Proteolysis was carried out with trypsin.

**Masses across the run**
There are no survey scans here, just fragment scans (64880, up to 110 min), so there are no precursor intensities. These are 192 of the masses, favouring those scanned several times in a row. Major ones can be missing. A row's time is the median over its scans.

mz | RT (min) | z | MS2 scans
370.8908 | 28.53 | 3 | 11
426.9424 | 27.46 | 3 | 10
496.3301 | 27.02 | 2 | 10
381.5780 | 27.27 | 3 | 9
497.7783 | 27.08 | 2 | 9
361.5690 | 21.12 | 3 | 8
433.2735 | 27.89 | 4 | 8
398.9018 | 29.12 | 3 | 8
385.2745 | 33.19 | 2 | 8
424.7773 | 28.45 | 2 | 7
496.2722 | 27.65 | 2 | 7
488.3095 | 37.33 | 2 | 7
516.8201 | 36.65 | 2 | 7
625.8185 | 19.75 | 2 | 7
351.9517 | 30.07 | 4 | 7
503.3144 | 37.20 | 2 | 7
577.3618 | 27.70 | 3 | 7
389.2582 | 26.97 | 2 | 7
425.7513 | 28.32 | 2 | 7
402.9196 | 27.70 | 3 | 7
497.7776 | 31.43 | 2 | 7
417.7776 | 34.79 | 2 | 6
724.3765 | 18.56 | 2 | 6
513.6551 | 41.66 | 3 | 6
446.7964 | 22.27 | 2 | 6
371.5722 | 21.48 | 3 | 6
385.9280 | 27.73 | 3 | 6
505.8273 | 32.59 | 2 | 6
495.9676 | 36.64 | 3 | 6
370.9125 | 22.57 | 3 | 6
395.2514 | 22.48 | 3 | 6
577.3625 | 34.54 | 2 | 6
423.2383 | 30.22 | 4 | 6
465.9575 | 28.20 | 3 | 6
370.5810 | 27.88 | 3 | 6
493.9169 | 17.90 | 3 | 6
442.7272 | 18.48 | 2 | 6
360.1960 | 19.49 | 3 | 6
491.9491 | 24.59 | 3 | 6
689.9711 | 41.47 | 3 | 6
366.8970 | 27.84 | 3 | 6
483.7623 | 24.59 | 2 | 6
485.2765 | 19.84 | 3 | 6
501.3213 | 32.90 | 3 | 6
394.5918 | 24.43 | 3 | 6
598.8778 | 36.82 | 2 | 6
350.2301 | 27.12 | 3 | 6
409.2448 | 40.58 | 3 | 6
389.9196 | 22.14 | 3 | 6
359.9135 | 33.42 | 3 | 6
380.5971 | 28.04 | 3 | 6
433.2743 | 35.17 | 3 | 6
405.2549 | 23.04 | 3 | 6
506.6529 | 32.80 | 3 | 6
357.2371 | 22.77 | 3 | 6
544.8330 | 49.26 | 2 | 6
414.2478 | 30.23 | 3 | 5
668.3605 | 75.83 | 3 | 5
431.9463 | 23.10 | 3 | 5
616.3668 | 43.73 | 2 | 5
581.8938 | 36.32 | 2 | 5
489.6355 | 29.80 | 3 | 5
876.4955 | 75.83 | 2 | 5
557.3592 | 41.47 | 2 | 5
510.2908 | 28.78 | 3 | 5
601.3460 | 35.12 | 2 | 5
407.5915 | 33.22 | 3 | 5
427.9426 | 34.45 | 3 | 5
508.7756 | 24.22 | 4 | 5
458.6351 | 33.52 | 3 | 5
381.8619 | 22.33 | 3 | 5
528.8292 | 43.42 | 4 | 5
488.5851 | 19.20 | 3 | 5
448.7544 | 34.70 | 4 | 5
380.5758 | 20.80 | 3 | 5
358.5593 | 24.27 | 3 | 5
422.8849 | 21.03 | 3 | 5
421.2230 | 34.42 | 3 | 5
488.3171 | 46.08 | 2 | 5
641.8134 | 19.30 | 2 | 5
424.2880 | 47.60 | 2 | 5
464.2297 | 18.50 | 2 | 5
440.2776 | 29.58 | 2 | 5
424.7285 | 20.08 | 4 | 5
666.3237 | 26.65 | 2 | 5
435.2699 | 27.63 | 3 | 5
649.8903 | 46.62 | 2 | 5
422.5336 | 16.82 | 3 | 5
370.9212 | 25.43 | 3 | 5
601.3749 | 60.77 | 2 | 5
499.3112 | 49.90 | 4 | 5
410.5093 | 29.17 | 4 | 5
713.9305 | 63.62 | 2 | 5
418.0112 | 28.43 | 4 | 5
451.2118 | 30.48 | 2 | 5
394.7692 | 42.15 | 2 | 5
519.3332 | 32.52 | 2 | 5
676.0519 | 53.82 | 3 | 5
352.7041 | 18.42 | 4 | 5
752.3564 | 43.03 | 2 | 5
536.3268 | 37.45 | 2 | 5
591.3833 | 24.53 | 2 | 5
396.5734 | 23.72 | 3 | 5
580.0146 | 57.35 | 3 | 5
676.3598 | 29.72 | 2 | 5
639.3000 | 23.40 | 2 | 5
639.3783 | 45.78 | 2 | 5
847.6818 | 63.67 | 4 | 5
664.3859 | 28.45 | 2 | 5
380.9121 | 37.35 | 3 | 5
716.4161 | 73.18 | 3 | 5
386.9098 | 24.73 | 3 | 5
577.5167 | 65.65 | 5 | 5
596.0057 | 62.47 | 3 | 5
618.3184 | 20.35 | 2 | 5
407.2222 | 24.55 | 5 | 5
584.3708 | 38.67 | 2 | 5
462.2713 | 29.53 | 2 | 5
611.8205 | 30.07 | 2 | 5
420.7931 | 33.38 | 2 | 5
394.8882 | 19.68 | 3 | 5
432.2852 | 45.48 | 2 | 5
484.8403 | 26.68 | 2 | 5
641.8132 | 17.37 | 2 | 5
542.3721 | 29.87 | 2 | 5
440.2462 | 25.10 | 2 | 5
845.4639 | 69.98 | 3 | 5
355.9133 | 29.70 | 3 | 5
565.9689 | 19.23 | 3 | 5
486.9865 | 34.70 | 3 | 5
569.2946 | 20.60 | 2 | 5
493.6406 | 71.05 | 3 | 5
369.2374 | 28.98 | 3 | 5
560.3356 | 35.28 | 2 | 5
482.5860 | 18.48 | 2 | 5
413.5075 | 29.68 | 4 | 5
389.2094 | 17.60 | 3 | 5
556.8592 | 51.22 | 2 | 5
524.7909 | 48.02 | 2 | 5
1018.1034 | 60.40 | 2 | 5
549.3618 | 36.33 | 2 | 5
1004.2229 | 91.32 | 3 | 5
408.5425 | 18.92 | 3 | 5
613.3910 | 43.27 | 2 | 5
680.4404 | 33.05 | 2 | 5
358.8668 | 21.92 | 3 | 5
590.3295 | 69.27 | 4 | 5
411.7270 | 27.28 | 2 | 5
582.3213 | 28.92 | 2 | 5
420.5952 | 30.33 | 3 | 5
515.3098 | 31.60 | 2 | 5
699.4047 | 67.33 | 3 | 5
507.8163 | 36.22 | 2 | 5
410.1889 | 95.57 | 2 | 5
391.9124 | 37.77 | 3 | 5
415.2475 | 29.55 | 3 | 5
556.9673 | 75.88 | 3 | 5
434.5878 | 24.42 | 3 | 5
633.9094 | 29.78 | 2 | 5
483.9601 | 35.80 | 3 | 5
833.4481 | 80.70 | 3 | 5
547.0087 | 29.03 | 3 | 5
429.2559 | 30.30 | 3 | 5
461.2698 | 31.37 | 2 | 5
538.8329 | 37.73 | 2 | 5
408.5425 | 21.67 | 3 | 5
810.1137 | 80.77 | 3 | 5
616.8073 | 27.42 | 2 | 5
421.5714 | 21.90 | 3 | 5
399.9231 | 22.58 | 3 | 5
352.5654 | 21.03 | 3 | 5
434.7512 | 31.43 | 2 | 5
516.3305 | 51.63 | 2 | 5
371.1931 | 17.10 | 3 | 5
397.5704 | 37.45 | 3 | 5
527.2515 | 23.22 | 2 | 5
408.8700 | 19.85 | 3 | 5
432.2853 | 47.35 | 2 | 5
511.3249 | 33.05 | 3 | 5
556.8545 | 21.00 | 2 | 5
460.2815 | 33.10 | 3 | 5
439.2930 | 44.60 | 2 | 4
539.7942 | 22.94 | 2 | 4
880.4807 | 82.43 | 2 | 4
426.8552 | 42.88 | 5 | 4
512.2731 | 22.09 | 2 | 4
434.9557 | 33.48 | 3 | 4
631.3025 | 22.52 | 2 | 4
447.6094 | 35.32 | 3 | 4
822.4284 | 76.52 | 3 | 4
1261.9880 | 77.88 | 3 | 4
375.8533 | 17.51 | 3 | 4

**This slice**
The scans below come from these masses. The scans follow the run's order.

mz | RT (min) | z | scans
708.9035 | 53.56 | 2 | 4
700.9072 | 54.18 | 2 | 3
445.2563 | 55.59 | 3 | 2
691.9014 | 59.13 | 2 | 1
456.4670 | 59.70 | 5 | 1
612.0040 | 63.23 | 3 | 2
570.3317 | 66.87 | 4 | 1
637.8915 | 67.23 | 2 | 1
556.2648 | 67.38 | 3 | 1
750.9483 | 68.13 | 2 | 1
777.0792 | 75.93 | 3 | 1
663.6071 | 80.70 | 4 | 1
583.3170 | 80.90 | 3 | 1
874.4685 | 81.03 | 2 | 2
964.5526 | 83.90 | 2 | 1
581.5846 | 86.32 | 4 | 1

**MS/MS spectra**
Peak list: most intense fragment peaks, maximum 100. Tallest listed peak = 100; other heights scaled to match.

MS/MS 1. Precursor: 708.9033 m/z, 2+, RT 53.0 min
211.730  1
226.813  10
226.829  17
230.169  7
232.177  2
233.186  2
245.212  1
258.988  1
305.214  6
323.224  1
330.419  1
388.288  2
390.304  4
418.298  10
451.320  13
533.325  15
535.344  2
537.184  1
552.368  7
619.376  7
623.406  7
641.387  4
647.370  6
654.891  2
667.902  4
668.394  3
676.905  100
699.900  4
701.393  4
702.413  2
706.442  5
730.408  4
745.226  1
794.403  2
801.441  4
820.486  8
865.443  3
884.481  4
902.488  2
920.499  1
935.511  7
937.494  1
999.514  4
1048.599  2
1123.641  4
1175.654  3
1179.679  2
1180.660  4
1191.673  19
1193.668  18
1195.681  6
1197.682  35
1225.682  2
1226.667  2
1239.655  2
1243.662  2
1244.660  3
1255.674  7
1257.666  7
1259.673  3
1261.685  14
Peak labels:
- 451.32: y1 +K[+304.2071]
- 552.37: y2 +T
- 623.41: y3 +A
- 884.48: y5 +NM[+15.9949]
- 999.51: y6 +D
- 418.30: b1 +[+304.2071]-L
- 533.33: b2 +D
- 647.37: b3 +N
- 794.40: b4 +M[+15.9949]
- 865.44: b5 +A
- 535.34: y2-NH3
- 706.44: y4-CH4SO
- 820.49: y5-CH4SO
- 935.51: y6-CH4SO
- 730.41: b4-CH4SO
- 801.44: b5-CH4SO
- 902.49: b6-CH4SO
- 390.30: a1
- 619.38: a3
- 676.91: precursor-CH4SO²⁺
- 699.90: precursor-H2O²⁺
- 305.21: intact tag
First choice: [+304.2071]-LDNM[+15.9949]ATK[+304.2071]
Confidence: very strong

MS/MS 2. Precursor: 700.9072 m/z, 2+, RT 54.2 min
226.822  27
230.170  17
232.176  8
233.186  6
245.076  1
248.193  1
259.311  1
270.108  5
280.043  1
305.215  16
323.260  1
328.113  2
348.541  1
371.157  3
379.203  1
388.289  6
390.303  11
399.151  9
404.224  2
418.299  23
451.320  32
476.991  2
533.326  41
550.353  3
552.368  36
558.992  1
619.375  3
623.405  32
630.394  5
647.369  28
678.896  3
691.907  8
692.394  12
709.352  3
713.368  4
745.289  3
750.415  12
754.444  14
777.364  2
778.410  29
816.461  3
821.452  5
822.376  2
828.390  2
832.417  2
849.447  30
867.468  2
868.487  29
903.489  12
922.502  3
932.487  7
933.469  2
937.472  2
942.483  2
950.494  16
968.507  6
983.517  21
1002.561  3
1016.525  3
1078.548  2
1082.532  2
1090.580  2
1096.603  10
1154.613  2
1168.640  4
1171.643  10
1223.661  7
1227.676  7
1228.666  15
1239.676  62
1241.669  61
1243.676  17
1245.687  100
Against scan 1, the neutral mass is about 15.99 Da lighter. Shared peaks include scan 1's b1, b2, b3, y1, y2 and y3. Shifted by that mass: scan 1's b4 to 778.41, b5 to 849.45, y5 to 868.49, y6 to 983.52.
Peak labels:
- 451.32: y1 +K[+304.2071]
- 552.37: y2 +T
- 623.41: y3 +A
- 754.44: y4 +M
- 868.49: y5 +N
- 983.52: y6 +D
- 418.30: b1 +[+304.2071]-L
- 533.33: b2 +D
- 647.37: b3 +N
- 778.41: b4 +M
- 849.45: b5 +A
- 950.49: b6 +T
- 832.42: b5-NH3
- 932.49: b6-H2O
- 933.47: b6-NH3
- 390.30: a1
- 619.38: a3
- 750.42: a4
- 821.45: a5
- 922.50: a6
- 691.91: precursor-H2O²⁺
- 692.39: precursor-NH3²⁺
- 305.22: intact tag
First choice: [+304.2071]-LDNMATK[+304.2071]
Confidence: very strong

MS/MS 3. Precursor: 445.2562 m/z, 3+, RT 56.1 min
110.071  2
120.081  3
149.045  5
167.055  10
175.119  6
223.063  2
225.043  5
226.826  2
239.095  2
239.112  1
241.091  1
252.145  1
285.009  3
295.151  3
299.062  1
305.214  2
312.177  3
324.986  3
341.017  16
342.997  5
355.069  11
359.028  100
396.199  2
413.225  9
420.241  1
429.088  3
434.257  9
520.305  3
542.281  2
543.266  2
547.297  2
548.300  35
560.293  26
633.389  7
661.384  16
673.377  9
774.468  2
Peak labels:
- 175.12: y1 +R
- 312.18: y2 +H
- 413.23: y3 +T
- 560.29: y4 +F
- 673.38: y5 +L
- 434.26: b1 +[+304.2071]-E
- 548.30: b2 +N
- 661.38: b3 +L
- 774.47: b4 +L
- 295.15: y2-NH3
- 396.20: y3-NH3
- 542.28: y4-H2O
- 543.27: y4-NH3
- 520.31: a2
- 633.39: a3
- 239.11: int TH
- 110.07: Imm-H
- 120.08: Imm-F
- 305.21: intact tag
First choice: [+304.2071]-ENLLFTHR
Confidence: very strong

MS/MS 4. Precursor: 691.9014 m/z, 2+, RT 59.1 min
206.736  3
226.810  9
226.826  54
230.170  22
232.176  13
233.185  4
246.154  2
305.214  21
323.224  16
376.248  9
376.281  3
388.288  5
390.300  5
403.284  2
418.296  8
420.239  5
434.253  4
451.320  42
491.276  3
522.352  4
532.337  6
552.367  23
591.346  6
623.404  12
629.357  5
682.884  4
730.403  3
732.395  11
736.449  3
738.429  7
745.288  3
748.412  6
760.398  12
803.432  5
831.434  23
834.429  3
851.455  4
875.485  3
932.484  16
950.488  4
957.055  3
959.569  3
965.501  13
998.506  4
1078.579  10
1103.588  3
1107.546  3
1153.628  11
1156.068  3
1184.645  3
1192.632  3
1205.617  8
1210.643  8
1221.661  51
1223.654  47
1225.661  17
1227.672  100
Relative to scan 2, the neutral mass is about 18.01 Da lighter. The peaks in common include scan 2's b1, y1, y2 and y3. Moved by the same mass: scan 2's b3 to 629.36, b4 to 760.40, b5 to 831.43, b6 to 932.48, y6 to 965.50.
Peak labels:
- 451.32: y1 +K[+304.2071]
- 552.37: y2 +T
- 623.40: y3 +A
- 965.50: y6 +D[-18.0106]NM
- 418.30: b1 +[+304.2071]-L
- 629.36: b3 +D[-18.0106]N
- 760.40: b4 +M
- 831.43: b5 +A
- 932.48: b6 +T
- 851.46: y5-NH3
- 390.30: a1
- 305.21: intact tag
First choice: [+304.2071]-LD[-18.0106]NMATK[+304.2071]
Confidence: strong

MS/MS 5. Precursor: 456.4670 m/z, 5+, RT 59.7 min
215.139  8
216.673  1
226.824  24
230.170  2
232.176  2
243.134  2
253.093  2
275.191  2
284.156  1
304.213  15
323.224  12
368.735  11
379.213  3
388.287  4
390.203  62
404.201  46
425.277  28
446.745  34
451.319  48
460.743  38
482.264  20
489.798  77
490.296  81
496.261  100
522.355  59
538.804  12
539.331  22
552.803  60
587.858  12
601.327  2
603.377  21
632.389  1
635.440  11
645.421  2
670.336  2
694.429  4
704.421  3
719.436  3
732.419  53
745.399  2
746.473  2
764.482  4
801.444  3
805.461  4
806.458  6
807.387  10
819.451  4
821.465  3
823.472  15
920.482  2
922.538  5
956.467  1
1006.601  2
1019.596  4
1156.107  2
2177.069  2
Peak labels:
- 304.21: y2²⁺ +K[+304.2071]R
- 368.74: y3²⁺ +E
- 425.28: y4²⁺ +I
- 489.80: y5²⁺ +E
- 539.33: y6²⁺ +V
- 587.86: y7²⁺ +P
- 670.34: b3 +[+304.2071]-YSD
- 807.39: b4 +H
- 404.20: b4²⁺
- 920.48: b5 +I
- 460.74: b5²⁺
- 496.26: b6²⁺ +A
- 552.80: b7²⁺ +L
- 601.33: b8²⁺ +P
- 719.44: y3-NH3
- 215.14: int EI-CO
- 243.13: int EI
- 253.09: int DH
- 490.30: y5²⁺ M+1
First choice: [+304.2071]-YSDHIALPVEIEK[+304.2071]R
Confidence: very strong

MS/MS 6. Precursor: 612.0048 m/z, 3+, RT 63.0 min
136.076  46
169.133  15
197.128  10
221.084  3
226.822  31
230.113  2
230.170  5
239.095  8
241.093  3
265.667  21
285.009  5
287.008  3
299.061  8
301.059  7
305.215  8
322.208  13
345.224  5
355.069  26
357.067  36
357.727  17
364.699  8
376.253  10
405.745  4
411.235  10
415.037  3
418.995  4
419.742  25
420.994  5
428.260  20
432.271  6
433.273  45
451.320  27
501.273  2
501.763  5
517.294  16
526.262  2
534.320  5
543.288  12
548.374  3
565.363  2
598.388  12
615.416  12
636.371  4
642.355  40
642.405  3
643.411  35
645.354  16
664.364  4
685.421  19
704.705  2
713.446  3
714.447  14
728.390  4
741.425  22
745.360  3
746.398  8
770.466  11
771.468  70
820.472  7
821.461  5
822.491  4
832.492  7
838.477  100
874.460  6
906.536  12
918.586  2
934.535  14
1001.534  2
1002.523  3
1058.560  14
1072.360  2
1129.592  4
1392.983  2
Peak labels:
- 451.32: y1 +K[+304.2071]
- 598.39: y2 +F
- 685.42: y3 +S
- 832.49: y4 +F
- 517.29: b2 +[+304.2071]-PD
- 645.35: b3 +Q
- 746.40: b4 +T
- 874.46: b5 +Q
- 1002.52: b6 +Q
- 728.39: b4-H2O
- 305.22: intact tag
First choice: [+304.2071]-PDQTQQFSFK[+304.2071]
Confidence: strong

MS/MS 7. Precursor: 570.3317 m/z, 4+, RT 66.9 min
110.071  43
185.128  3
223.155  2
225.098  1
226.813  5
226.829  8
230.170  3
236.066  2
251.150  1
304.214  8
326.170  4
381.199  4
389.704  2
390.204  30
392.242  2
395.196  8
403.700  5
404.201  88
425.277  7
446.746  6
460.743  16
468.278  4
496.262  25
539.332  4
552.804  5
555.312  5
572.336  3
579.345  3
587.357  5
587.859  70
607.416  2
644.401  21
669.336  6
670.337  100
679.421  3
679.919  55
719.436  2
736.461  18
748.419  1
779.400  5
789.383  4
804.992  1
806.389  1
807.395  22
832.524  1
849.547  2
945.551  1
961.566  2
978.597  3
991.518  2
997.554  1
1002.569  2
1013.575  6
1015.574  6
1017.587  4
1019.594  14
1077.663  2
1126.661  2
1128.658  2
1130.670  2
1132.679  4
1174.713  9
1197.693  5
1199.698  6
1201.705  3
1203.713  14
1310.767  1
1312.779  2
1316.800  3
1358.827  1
The same neutral mass as scan 5, in a different charge state, but 7 min later. Shared peaks include scan 5's b4²⁺, b5²⁺, b6²⁺, b7²⁺, y2²⁺, y4²⁺, y6²⁺ and y7²⁺.
Peak labels:
- 607.42: y2 +K[+304.2071]R
- 304.21: y2²⁺
- 736.46: y3 +E
- 849.55: y4 +I
- 425.28: y4²⁺
- 978.60: y5 +E
- 1077.66: y6 +V
- 539.33: y6²⁺
- 1174.71: y7 +P
- 587.86: y7²⁺
- 392.24: y7³⁺
- 644.40: y8²⁺ +L
- 1358.83: y9 +A
- 679.92: y9²⁺
- 804.99: y11²⁺ +HI
- 468.28: b1 +[+304.2071]-Y
- 555.31: b2 +S
- 670.34: b3 +D
- 807.40: b4 +H
- 404.20: b4²⁺
- 460.74: b5²⁺ +I
- 991.52: b6 +A
- 496.26: b6²⁺
- 552.80: b7²⁺ +L
- 719.44: y3-NH3
- 832.52: y4-NH3
- 961.57: y5-NH3
- 579.35: y7-NH3²⁺
- 789.38: b4-H2O
- 395.20: b4-H2O²⁺
- 779.40: a4
- 185.13: int IA
- 223.16: int HI-CO
- 251.15: int HI
- 326.17: int PVE
- 110.07: Imm-H
First choice: [+304.2071]-YSDHIALPVEIEK[+304.2071]R
Confidence: very strong

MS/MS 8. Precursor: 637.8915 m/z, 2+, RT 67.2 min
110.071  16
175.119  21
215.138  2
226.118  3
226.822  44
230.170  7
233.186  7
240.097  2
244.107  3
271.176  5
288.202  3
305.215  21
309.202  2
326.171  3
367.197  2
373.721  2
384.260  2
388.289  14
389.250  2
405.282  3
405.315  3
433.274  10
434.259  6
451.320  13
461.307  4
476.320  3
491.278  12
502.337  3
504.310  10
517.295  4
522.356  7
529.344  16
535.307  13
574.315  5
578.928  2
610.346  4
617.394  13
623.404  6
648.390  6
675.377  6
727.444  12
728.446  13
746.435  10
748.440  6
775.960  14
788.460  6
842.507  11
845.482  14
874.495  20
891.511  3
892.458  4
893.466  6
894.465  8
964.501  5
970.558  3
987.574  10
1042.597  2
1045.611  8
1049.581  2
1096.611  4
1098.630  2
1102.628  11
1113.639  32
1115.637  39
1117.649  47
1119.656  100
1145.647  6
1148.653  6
Peak labels:
- 175.12: y1 +R
- 288.20: y2 +I
- 529.34: y4 +QL
- 842.51: y7 +AIE
- 433.27: b1 +[+304.2071]-Q
- 504.31: b2 +A
- 617.39: b3 +I
- 746.44: b4 +E
- 874.50: b5 +Q
- 987.57: b6 +L
- 271.18: y2-NH3
- 384.26: y3-NH3
- 970.56: b6-NH3
- 405.28: a1
- 305.22: intact tag
First choice: [+304.2071]-QAIEQLIR
Confidence: very strong

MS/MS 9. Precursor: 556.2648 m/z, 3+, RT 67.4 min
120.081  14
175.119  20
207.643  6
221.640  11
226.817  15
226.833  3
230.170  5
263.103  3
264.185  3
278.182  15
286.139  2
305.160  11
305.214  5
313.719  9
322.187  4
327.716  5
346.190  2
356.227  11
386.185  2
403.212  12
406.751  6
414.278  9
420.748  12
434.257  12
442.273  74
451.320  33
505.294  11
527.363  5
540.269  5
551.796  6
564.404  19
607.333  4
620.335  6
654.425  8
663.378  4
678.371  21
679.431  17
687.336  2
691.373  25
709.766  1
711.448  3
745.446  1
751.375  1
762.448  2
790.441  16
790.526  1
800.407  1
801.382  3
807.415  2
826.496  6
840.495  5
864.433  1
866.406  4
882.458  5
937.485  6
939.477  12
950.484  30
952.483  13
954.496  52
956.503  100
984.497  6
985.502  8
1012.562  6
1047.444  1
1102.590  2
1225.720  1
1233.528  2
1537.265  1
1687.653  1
Peak labels:
- 175.12: y1 +R
- 403.21: y3 +PM
- 540.27: y4 +H
- 687.34: y5 +F
- 801.38: y6 +N
- 1047.44: y8 +MD
- 1233.53: y9 +W
- 434.26: b1 +[+304.2071]-E
- 620.34: b2 +W
- 751.38: b3 +M
- 866.41: b4 +D
- 386.19: y3-NH3
- 120.08: Imm-F
- 305.21: intact tag
First choice: [+304.2071]-EWMDNFHPMR
Confidence: strong
Likely co-fragmented peptide: [+304.2071]-HLVGEFDLK[+304.2071] (3+, m/z 556.00): y1 451.32, y2 564.40, b3 654.43, y3 679.43, b4 711.45, y4 826.50, y6 1012.56, b7 1102.59

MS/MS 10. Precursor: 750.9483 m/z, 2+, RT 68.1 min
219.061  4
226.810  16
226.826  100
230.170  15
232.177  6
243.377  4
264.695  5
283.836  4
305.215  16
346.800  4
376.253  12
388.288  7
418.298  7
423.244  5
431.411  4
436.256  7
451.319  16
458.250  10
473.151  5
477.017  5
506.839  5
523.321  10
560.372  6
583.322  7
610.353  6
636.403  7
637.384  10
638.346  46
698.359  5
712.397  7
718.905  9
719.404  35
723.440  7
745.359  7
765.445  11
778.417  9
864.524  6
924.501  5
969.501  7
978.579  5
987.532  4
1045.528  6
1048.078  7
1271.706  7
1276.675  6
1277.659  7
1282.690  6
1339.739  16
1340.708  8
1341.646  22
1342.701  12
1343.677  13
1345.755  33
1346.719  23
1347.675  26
Peak labels:
- 451.32: y1 +K[+304.2071]
- 637.38: y3 +DA
- 978.58: y6 +LID
- 376.25: b1 +[+304.2071]-A
- 523.32: b2 +F
- 636.40: b3 +L
- 864.52: b5 +ID
- 305.22: intact tag
First choice: [+304.2071]-AFLIDDAK[+304.2071]
Confidence: strong

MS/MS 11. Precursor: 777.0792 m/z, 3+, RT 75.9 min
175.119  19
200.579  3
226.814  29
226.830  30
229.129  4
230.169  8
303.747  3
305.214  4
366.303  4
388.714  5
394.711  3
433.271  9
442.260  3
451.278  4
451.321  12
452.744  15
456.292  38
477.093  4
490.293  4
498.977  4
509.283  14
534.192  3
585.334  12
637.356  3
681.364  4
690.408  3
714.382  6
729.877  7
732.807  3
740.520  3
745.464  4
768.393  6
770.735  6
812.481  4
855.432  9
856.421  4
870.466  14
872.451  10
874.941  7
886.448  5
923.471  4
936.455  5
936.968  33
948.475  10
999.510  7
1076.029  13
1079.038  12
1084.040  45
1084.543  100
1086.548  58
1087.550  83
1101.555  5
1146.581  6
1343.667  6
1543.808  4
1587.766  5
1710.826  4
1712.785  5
Peak labels:
- 175.12: y1 +R
- 456.29: y4 +PLA
- 585.33: y5 +E
- 714.38: y6 +E
- 870.47: y8 +GV
- 999.51: y9 +E
- 1146.58: y10 +F
- 433.27: b1 +[+304.2071]-Q
- 637.36: b3 +FG
- 768.39: b4 +M
- 855.43: b5 +S
- 936.46: b14²⁺
- 229.13: y2-NH3
- 770.74: precursor-NH3³⁺
- 305.21: intact tag
First choice: [+304.2071]-QFGMSIGRFEGVEEPLAR selected as M+2
Confidence: very strong

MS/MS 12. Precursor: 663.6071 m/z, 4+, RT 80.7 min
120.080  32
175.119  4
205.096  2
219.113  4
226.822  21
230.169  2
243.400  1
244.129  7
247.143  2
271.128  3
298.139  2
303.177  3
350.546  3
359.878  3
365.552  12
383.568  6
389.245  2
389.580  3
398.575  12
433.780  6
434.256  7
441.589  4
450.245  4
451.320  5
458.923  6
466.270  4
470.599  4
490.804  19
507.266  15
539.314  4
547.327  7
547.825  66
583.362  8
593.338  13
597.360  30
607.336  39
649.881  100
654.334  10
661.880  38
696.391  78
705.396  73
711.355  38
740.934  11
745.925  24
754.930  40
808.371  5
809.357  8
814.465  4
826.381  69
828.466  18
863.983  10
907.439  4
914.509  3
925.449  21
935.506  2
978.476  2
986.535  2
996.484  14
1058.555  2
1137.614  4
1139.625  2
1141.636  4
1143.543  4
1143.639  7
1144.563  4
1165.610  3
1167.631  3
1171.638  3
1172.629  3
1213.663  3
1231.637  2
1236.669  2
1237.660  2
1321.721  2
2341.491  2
Peak labels:
- 175.12: y1 +R
- 303.18: y3 +AG
- 450.25: y4 +F
- 507.27: y5 +G
- 654.33: y6 +F
- 711.36: y7 +G
- 434.26: b1 +[+304.2071]-E
- 433.78: b2²⁺ +K[+304.2071]
- 490.80: b3²⁺ +N
- 547.83: b4²⁺ +N
- 597.36: b5²⁺ +V
- 661.88: b6²⁺ +E
- 705.40: b7²⁺ +S
- 754.93: b8²⁺ +V
- 828.47: b9²⁺ +F
- 863.98: b10²⁺ +A
- 808.37: y8-NH3
- 907.44: y9-NH3
- 978.48: y10-NH3
- 539.31: b4-NH3²⁺
- 696.39: b7-H2O²⁺
- 745.93: b8-H2O²⁺
- 205.10: int GF
- 219.11: int FA
- 247.14: int VF
- 120.08: Imm-F
First choice: [+304.2071]-EK[+304.2071]NNVESVFAVNGFGFAGR selected as M+1
Confidence: strong

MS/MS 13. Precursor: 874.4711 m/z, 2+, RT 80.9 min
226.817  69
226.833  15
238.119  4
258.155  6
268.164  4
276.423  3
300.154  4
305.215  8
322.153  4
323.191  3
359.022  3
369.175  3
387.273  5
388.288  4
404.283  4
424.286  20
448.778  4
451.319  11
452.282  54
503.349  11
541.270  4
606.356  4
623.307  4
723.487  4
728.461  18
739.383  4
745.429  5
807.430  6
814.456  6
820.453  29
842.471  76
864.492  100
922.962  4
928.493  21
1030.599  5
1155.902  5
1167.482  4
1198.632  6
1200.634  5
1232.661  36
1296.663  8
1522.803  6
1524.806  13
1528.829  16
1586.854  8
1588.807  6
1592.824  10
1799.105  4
Peak labels:
- 322.15: y2 +M[+15.9949]R
- 928.49: y8
- 1296.66: y12
- 452.28: b1 +[+304.2071]-F
- 606.36: b3 +PG
- 820.45: b5 +VD
- 1030.60: b7 +PL
- 258.16: y2-CH4SO
- 541.27: y5-CH4SO
- 864.49: y8-CH4SO
- 1232.66: y12-CH4SO
- 424.29: a1
- 842.47: precursor-CH4SO²⁺
- 268.16: int LGP
- 369.18: int PGVD
- 305.22: intact tag
First choice: [+304.2071]-FPGVDPLLGPEM[+15.9949]R
Confidence: strong

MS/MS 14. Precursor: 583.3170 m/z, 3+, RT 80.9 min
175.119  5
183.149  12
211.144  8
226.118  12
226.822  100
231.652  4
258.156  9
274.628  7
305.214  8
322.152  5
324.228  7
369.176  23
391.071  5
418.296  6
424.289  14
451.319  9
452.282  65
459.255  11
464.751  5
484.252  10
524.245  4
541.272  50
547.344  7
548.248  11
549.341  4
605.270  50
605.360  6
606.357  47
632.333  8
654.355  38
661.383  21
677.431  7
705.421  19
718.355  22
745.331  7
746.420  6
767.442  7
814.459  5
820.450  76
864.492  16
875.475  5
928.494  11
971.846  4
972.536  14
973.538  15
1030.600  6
The same neutral mass as scan 13, at another charge and at about the same time. The peaks in common include that scan's b1, b3, b5, b7, y2 and y8.
Peak labels:
- 175.12: y1 +R
- 322.15: y2 +M[+15.9949]
- 548.25: y4 +PE
- 274.63: y4²⁺
- 605.27: y5 +G
- 718.36: y6 +L
- 928.49: y8 +PL
- 464.75: y8²⁺
- 452.28: b1 +[+304.2071]-F
- 549.34: b2 +P
- 606.36: b3 +G
- 705.42: b4 +V
- 820.45: b5 +D
- 1030.60: b7 +PL
- 258.16: y2-CH4SO
- 484.25: y4-CH4SO
- 541.27: y5-CH4SO
- 654.36: y6-CH4SO
- 767.44: y7-CH4SO
- 864.49: y8-CH4SO
- 424.29: a1
- 677.43: a4
- 183.15: int PL-CO
- 211.14: int PL
- 324.23: int PLL
- 369.18: int PGVD
- 305.21: intact tag
First choice: [+304.2071]-FPGVDPLLGPEM[+15.9949]R
Confidence: very strong

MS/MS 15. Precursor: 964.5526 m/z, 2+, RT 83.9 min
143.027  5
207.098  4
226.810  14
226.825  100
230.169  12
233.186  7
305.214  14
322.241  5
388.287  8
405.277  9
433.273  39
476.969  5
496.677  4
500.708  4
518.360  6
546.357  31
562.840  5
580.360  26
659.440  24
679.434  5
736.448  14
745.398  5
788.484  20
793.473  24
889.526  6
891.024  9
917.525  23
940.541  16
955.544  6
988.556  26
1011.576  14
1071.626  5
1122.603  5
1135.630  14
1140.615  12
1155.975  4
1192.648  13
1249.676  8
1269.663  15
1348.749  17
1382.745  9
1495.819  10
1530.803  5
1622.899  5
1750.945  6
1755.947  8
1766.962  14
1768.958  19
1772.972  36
Peak labels:
- 580.36: y2 +K[+304.2071]E
- 679.43: y3 +V
- 736.45: y4 +G
- 793.47: y5 +G
- 940.54: y6 +F
- 1011.58: y7 +A
- 1140.62: y8 +E
- 1269.66: y9 +E
- 1382.75: y10 +L
- 1495.82: y11 +L
- 433.27: b1 +[+304.2071]-Q
- 546.36: b2 +L
- 659.44: b3 +L
- 788.48: b4 +E
- 917.53: b5 +E
- 988.56: b6 +A
- 1135.63: b7 +F
- 1192.65: b8 +G
- 1249.68: b9 +G
- 1348.75: b10 +V
- 891.02: b11²⁺ +K[+304.2071]
- 1122.60: y8-H2O
- 405.28: a1
- 518.36: a2
- 889.53: a5
- 955.54: precursor-H2O²⁺
- 305.21: intact tag
First choice: [+304.2071]-QLLEEAFGGVK[+304.2071]E
Confidence: very strong

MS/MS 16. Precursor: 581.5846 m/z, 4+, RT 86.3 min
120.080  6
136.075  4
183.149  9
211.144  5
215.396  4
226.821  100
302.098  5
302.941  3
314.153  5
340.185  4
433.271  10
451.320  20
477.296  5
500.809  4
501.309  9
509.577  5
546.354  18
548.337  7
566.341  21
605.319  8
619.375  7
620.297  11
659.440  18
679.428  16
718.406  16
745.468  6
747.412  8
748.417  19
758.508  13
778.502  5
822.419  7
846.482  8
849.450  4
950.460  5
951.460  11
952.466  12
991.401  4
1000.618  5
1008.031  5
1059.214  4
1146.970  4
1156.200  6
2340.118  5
Peak labels:
- 451.32: y1 +K[+304.2071]
- 566.34: y2 +D
- 679.43: y3 +L
- 778.50: y4 +V
- 433.27: b1 +[+304.2071]-Q
- 546.35: b2 +L
- 659.44: b3 +L
- 758.51: b4 +V
- 1000.62: b6 +NQ
- 548.34: y2-H2O
- 302.10: int GED
First choice: [+304.2071]-QLLVNQLGEDMVLDK[+304.2071]
Confidence: very strong

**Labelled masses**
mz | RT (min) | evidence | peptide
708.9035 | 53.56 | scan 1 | [+304.2071]-LDNM[+15.9949]ATK[+304.2071]
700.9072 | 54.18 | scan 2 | [+304.2071]-LDNMATK[+304.2071]
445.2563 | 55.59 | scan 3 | [+304.2071]-ENLLFTHR
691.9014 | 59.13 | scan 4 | [+304.2071]-LD[-18.0106]NMATK[+304.2071]
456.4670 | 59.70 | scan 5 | [+304.2071]-YSDHIALPVEIEK[+304.2071]R
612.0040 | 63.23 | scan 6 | [+304.2071]-PDQTQQFSFK[+304.2071]
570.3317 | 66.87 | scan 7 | [+304.2071]-YSDHIALPVEIEK[+304.2071]R
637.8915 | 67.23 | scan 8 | [+304.2071]-QAIEQLIR
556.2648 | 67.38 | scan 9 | [+304.2071]-EWMDNFHPMR
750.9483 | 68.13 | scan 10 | [+304.2071]-AFLIDDAK[+304.2071]
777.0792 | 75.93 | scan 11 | [+304.2071]-QFGMSIGRFEGVEEPLAR selected as M+2
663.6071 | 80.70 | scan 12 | [+304.2071]-EK[+304.2071]NNVESVFAVNGFGFAGR selected as M+1
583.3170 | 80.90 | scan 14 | [+304.2071]-FPGVDPLLGPEM[+15.9949]R
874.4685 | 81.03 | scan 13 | [+304.2071]-FPGVDPLLGPEM[+15.9949]R
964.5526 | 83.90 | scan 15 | [+304.2071]-QLLEEAFGGVK[+304.2071]E
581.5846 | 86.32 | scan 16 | [+304.2071]-QLLVNQLGEDMVLDK[+304.2071]